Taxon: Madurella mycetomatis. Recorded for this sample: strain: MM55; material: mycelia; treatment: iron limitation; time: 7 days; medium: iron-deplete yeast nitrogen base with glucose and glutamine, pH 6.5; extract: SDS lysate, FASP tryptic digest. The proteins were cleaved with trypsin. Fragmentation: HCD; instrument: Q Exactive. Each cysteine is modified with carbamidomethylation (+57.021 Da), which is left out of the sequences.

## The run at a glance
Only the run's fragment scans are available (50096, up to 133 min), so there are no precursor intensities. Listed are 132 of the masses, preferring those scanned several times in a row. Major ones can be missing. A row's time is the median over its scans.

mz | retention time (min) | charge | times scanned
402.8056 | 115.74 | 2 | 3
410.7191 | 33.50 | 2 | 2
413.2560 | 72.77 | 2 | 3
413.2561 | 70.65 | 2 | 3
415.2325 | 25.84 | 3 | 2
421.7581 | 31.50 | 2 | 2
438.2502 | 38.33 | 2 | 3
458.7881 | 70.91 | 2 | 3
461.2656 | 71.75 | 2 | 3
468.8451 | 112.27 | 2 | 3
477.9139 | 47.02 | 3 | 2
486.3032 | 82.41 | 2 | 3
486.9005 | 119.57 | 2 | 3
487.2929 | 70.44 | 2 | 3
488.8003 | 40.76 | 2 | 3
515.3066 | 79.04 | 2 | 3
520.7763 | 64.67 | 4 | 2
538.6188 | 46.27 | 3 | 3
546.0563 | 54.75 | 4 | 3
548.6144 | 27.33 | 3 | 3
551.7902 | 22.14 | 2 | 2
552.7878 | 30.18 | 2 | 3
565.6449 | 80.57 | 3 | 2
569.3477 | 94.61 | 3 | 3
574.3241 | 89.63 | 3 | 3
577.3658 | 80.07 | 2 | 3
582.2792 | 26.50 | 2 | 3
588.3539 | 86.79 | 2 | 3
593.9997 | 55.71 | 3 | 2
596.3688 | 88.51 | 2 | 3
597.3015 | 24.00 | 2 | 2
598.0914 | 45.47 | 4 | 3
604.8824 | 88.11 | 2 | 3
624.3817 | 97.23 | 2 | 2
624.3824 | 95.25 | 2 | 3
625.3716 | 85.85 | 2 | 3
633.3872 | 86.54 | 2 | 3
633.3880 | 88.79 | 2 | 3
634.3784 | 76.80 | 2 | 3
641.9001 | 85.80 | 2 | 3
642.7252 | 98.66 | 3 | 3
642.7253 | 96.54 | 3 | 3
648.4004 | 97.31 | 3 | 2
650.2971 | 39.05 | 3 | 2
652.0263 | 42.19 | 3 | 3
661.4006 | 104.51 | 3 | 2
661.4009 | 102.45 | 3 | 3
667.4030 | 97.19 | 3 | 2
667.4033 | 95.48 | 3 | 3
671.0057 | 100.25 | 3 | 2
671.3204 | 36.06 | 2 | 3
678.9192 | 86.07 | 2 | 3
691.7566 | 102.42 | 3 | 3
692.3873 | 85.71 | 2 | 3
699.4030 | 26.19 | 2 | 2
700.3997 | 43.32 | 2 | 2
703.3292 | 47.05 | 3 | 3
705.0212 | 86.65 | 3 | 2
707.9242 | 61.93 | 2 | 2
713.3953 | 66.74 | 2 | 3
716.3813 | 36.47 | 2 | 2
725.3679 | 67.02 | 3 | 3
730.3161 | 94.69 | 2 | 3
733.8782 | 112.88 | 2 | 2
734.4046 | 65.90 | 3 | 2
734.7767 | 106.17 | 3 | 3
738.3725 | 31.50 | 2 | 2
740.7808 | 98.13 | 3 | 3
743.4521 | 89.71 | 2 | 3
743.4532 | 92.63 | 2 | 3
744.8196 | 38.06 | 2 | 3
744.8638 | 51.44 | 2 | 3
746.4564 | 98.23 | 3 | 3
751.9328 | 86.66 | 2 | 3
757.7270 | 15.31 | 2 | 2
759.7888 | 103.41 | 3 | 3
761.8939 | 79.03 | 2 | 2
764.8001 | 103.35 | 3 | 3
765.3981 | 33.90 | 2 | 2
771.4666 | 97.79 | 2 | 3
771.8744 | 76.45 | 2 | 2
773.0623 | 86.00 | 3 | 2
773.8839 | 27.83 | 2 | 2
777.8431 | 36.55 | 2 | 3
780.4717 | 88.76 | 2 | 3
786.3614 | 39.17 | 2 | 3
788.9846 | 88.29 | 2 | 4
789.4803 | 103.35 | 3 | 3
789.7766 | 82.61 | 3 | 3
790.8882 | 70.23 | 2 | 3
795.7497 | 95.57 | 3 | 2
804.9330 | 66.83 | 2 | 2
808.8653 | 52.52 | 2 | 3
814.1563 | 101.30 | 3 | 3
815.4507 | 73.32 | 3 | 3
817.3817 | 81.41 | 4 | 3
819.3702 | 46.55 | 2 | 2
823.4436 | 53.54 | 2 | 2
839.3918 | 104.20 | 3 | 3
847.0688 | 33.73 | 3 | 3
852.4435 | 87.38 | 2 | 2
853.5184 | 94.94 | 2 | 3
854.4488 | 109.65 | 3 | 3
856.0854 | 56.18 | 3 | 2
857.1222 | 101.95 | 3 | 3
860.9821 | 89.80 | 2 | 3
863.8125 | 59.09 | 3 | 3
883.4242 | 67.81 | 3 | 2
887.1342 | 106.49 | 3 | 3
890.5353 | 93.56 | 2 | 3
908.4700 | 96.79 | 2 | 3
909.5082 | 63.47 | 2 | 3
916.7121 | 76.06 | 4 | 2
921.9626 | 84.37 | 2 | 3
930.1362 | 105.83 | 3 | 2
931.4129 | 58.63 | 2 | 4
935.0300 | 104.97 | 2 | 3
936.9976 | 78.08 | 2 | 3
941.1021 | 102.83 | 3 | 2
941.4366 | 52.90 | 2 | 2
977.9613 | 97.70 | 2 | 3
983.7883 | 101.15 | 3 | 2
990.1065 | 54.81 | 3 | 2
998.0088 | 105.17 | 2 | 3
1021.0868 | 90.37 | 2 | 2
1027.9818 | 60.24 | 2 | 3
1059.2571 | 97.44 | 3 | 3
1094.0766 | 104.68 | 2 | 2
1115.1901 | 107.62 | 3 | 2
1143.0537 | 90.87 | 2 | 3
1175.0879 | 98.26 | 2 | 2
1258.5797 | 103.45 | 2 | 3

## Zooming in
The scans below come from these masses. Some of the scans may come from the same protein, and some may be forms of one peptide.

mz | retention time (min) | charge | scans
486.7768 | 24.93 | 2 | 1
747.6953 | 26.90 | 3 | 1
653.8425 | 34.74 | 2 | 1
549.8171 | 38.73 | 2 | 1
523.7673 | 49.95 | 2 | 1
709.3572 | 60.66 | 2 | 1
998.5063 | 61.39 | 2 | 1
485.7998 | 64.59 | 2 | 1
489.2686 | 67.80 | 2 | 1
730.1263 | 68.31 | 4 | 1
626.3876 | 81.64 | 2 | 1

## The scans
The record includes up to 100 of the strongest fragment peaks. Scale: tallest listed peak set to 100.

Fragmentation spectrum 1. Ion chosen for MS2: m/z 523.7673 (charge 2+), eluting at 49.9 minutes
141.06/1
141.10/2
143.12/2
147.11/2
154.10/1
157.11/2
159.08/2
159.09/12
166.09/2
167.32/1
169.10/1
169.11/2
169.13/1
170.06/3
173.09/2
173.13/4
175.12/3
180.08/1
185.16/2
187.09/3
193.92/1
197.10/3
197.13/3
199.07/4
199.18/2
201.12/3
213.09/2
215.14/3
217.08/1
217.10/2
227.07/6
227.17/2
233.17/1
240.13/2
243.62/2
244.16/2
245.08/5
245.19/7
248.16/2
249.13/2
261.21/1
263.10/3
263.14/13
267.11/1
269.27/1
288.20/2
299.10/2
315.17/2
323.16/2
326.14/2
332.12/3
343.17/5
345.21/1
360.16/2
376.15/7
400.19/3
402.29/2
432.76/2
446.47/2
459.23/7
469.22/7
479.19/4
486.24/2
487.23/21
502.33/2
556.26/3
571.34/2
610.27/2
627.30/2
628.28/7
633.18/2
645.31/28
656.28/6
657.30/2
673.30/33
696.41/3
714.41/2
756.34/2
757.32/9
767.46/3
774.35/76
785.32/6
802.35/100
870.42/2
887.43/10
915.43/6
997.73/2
Rank 1: RGEGSWEIL
Match probability: 99%
Fragment matches:
Imm-W: 159.09
b2-17: 197.10
y2-18: 227.17
y2: 245.19
b3-17: 326.14
b3: 343.17
b4: 400.19
a5: 459.23
b5-18: 469.22
b5: 487.23
a6: 645.31
b6-17: 656.28
b6: 673.30
a7: 774.35
b7-17: 785.32
b7: 802.35
a8: 887.43
b8: 915.43

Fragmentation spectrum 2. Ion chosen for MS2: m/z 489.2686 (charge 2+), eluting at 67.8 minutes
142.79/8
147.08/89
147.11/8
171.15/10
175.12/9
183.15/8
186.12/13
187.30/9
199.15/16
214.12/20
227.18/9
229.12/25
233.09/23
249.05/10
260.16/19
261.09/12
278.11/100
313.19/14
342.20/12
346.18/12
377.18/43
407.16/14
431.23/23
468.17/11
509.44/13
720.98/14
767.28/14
Rank 1: YNVVEILQ
Match probability: 95%
Fragment matches:
y1: 147.08
VV-28 internal: 171.15
NV-28 internal: 186.12
VV internal: 199.15
NV internal: 214.12
IL internal: 227.18
VE internal: 229.12
y2: 260.16
b2-17: 261.09
b2: 278.11
NVV internal: 313.19
VEI internal: 342.20
b3: 377.18

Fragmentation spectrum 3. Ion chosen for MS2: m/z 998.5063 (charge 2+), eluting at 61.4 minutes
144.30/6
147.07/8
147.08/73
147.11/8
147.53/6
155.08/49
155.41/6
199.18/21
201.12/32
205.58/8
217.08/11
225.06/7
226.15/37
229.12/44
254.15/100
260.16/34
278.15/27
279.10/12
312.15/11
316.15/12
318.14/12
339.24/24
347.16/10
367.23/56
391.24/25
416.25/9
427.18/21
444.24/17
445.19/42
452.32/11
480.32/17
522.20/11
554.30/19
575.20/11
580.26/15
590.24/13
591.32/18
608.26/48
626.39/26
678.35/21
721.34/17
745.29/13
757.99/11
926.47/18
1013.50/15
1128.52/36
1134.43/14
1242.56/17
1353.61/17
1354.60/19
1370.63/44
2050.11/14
Rank 1: unknown

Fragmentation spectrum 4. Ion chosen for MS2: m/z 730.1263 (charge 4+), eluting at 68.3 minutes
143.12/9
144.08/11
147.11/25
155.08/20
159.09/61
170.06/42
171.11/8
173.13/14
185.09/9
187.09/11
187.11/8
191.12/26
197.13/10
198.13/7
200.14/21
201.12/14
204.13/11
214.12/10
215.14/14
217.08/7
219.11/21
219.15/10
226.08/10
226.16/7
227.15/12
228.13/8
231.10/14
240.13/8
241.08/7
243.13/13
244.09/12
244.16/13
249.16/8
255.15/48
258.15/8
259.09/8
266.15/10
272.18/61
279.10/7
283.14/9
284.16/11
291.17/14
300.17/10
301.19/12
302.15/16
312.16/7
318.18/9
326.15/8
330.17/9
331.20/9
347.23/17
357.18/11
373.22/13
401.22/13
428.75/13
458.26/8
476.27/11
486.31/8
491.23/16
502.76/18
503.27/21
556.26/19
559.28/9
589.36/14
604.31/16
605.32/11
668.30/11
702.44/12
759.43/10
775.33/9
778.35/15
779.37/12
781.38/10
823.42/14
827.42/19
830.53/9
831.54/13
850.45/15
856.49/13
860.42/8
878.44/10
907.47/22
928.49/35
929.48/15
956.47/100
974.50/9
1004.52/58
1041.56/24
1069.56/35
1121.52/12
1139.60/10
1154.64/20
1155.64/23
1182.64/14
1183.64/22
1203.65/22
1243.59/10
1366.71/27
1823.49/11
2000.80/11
Rank 1: WLENVSTHPSVTSIYDEEKIIESIK
Match probability: 90%
Fragment matches:
y1: 147.11
Imm-W: 159.09
a2: 272.18
b2: 300.17
y3: 347.23
a3: 401.22
y4-18: 458.26
y4: 476.27
y5: 589.36
y6: 702.44
y7: 830.53
y10: 1203.65
y11: 1366.71
Likely co-fragmented peptide: LRGIEEEEILPGFVLCSPK/3 at m/z 729.39, with y2 244.16, y3 331.20, y4 491.23, y5 604.31, b7 827.42, y7 850.45, y8 907.47, b8 956.47, y9 1004.52, b9 1069.56, b10 1182.64

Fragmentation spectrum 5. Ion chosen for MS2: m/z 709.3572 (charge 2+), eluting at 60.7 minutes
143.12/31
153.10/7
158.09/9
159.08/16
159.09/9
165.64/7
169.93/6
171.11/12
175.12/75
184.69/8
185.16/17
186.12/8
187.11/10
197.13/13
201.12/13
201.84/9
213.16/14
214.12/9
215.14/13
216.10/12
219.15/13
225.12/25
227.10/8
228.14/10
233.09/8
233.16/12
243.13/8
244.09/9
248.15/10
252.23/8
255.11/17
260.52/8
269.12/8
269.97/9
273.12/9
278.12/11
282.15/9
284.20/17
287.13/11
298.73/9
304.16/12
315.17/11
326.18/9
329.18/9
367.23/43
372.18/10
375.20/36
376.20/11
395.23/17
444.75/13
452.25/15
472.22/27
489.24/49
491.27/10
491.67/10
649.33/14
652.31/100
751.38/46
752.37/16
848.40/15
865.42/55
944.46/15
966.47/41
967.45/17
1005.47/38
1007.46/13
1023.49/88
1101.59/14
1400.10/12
Rank 1: [Gln->pyro-Glu]-QLGLGTNVYNAER
Match probability: 99%
Fragment matches:
LG-28 internal: 143.12
y1-17: 158.09
GT internal: 159.08
LG internal: 171.11
y1: 175.12
NV-28 internal: 186.12
a2: 197.13
NV internal: 214.12
TN internal: 216.10
b2: 225.12
GLG internal: 228.14
GTN-18 internal: 255.11
GTN internal: 273.12
YN internal: 278.12
b3: 282.15
LGL internal: 284.20
y2-17: 287.13
y2: 304.16
GLGT internal: 329.18
a4: 367.23
y3: 375.20
y6^2+: 376.20
b4: 395.23
b5: 452.25
y4-17: 472.22
y4: 489.24
b7-18: 649.33
y5: 652.31
y6: 751.38
y7-17: 848.40
y7: 865.42
y8: 966.47
y9-18: 1005.47
y9: 1023.49

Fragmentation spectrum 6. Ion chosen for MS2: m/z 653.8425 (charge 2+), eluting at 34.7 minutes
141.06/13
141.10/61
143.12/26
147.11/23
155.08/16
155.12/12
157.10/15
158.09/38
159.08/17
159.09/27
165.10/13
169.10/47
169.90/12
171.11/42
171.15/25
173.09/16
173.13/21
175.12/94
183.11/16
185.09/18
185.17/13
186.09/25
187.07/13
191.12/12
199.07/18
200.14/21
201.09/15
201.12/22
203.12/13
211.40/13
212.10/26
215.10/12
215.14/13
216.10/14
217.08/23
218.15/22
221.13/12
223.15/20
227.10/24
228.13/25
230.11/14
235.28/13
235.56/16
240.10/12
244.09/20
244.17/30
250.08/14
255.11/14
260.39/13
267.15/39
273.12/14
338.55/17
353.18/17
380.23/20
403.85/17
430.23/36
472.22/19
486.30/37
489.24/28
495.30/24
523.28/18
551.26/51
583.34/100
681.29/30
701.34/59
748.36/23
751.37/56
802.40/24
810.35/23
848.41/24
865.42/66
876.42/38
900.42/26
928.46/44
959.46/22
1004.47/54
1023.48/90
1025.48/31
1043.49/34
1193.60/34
Relative to scan 5, the neutral mass is about 111.03 Da lighter. Recurring here: that scan's y1, y4, y6, y7 and y9. Shifted by that mass: scan 5's b3 to 171.11 (b2 here).
Rank 1: LGLGTNVYNAER
Match probability: 99%
Fragment matches:
a2: 143.12
y1-17: 158.09
b2: 171.11
y1: 175.12
GLG internal: 228.13
GTN-18 internal: 255.11
GTN internal: 273.12
y4-17: 472.22
y4: 489.24
y6: 751.37
y7-17: 848.41
y7: 865.42
y9: 1023.48
y11: 1193.60

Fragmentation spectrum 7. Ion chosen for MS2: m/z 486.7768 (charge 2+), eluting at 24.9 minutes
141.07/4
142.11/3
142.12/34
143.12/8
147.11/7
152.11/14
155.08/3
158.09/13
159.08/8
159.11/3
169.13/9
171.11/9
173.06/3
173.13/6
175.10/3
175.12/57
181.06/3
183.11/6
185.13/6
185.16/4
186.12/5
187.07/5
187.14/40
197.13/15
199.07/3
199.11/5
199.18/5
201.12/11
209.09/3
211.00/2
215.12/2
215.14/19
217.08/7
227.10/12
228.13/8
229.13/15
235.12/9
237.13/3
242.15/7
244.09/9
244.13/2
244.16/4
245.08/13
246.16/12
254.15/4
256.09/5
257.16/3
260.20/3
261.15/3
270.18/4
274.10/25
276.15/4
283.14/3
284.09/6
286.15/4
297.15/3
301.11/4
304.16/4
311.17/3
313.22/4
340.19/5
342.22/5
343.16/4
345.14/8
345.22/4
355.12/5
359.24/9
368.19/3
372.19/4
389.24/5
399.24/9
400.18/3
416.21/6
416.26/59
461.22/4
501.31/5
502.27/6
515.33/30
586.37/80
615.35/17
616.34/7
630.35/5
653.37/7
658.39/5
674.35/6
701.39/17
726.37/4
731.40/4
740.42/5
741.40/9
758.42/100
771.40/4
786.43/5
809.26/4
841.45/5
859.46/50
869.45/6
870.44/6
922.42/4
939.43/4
Rank 1: LTGDAVGIAR
Match probability: 99%
Fragment matches:
TG-18 internal: 141.07
AV-28 internal: 143.12
y1-17: 158.09
TG internal: 159.08
AV internal: 171.11
GD internal: 173.06
y1: 175.12
IA internal: 185.13
DA internal: 187.07
a2: 187.14
b2-18: 197.13
b2: 215.14
AVG internal: 228.13
y2-17: 229.13
GIA internal: 242.15
GDA internal: 244.09
a3: 244.16
y2: 246.16
b3-18: 254.15
TGD-18 internal: 256.09
VGI internal: 270.18
TGD internal: 274.10
GDAV internal: 343.16
TGDA internal: 345.14
y3: 359.24
y4-17: 399.24
y4: 416.26
y5: 515.33
y6: 586.37
y7: 701.39
y8: 758.42
y9-18: 841.45
y9: 859.46

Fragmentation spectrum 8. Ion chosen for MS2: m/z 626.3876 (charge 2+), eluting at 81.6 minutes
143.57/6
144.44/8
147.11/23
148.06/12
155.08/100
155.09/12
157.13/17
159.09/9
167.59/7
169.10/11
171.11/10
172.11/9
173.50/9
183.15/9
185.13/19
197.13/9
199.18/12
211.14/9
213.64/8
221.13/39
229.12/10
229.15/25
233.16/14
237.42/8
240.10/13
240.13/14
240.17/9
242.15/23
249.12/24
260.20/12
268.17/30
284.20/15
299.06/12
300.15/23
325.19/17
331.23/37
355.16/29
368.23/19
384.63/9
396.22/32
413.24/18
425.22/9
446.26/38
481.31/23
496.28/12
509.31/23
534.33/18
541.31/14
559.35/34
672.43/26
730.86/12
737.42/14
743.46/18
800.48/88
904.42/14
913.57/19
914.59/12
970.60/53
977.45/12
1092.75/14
Rank 1: LAPGLGAIIDALK
Match probability: 99%
Fragment matches:
y1: 147.11
a2: 157.13
b2: 185.13
LGA internal: 242.15
y2: 260.20
PGL internal: 268.17
IDA internal: 300.15
PGLG internal: 325.19
y3: 331.23
PGLGA internal: 396.22
AIID internal: 413.24
y4: 446.26
a6: 481.31
b6: 509.31
y11^2+: 534.33
y5: 559.35
y6: 672.43
y7: 743.46
y8: 800.48
y9: 913.57
y10: 970.60

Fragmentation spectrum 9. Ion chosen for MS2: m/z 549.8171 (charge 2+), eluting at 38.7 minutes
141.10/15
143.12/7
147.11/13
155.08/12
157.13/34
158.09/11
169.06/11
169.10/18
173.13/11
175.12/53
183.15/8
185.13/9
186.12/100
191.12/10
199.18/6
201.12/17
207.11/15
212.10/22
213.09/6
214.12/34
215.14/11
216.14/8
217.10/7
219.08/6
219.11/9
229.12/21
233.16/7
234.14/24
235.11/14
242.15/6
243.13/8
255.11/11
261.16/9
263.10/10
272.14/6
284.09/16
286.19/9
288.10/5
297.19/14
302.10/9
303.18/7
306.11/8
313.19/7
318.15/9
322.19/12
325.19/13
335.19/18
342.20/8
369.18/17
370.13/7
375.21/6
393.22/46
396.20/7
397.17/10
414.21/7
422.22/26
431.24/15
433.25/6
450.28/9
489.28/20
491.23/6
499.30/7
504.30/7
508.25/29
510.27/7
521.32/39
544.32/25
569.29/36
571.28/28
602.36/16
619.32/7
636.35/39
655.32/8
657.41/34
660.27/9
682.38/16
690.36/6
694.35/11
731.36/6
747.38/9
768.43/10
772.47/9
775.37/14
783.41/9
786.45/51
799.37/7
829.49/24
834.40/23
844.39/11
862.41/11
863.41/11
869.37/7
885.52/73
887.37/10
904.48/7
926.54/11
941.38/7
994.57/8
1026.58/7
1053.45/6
Rank 1: NVVEILQQR
Match probability: 99%
Fragment matches:
y1-17: 158.09
y1: 175.12
a2: 186.12
b2: 214.12
y2: 303.18
b3: 313.19
VEI internal: 342.20
y3: 431.24
y4: 544.32
y5: 657.41
y6-18: 768.43
y6: 786.45
y7: 885.52

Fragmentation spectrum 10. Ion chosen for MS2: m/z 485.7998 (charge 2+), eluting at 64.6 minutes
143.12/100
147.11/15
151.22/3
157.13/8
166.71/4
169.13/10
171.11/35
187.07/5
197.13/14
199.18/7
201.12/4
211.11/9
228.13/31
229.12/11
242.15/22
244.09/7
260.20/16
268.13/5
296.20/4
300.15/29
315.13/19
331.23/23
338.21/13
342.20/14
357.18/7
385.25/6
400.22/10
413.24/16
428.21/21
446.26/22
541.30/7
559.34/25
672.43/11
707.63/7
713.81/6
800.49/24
Against scan 8, the neutral mass is about 281.18 Da lighter. The peaks in common include that scan's y1, y2, y3, y4, y5, y6 and y8. Moved by the same mass: that scan's b6 to 228.13 (b3 here).
Rank 1: GLGAIIDALK
Match probability: 99%
Fragment matches:
a2: 143.12
y1: 147.11
b2: 171.11
DA internal: 187.07
ID-28 internal: 201.12
b3: 228.13
ID internal: 229.12
LGA internal: 242.15
y2: 260.20
IDA internal: 300.15
y3: 331.23
IID internal: 342.20
AIID internal: 413.24
y4: 446.26
y5: 559.34
y6: 672.43
y8: 800.49

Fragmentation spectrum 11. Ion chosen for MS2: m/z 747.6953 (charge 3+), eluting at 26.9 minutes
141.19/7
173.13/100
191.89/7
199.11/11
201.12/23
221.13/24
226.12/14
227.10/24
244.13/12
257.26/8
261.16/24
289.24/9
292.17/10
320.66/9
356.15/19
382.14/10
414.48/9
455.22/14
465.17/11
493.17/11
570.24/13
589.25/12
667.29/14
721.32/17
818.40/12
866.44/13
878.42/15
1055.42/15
Rank 1: TVEEDHPIPEEVDQAYKNK
Match probability: 60%
Other contenders: another sequence or form (prob. 40%)
Fragment matches:
a2: 173.13
PE-28 internal: 199.11
b2: 201.12
PE internal: 227.10
y2-17: 244.13
y2: 261.16
YK internal: 292.17
b6^2+: 356.15
EDH internal: 382.14
PEEVD internal: 570.24
y7: 866.44

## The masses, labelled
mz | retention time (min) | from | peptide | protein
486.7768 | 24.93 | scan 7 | LTGDAVGIAR | Plasma membrane ATPase (A0A175VWV0)
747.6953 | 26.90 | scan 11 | TVEEDHPIPEEVDQAYKNK (uncertain) | Plasma membrane ATPase (A0A175VWV0), if the peptide is right
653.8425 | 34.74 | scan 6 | LGLGTNVYNAER | Plasma membrane ATPase (A0A175VWV0)
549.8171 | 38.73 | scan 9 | NVVEILQQR | Plasma membrane ATPase (A0A175VWV0)
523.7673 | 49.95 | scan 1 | RGEGSWEIL | Plasma membrane ATPase (A0A175VWV0)
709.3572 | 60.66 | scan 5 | [Gln->pyro-Glu]-QLGLGTNVYNAER | Plasma membrane ATPase (A0A175VWV0)
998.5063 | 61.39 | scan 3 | not assigned | -
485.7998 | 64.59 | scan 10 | GLGAIIDALK | Plasma membrane ATPase (A0A175VWV0)
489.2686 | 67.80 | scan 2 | YNVVEILQ | Plasma membrane ATPase (A0A175VWV0)
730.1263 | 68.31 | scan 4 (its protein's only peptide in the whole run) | WLENVSTHPSVTSIYDEEKIIESIK | Glutathione S-transferase (A0A175W4G8) (rests on one peptide)
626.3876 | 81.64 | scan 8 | LAPGLGAIIDALK | Plasma membrane ATPase (A0A175VWV0)

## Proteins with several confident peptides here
- Scans 1, 2, 5, 6, 7, 8, 9 and 10: 8 peptides of Plasma membrane ATPase (MMYC01_206915, A0A175VWV0). These scans cover residues 519-527, 557-566, 571-583, 616-625 and 667-679 of its 921 residues. Scan 11 may belong here too.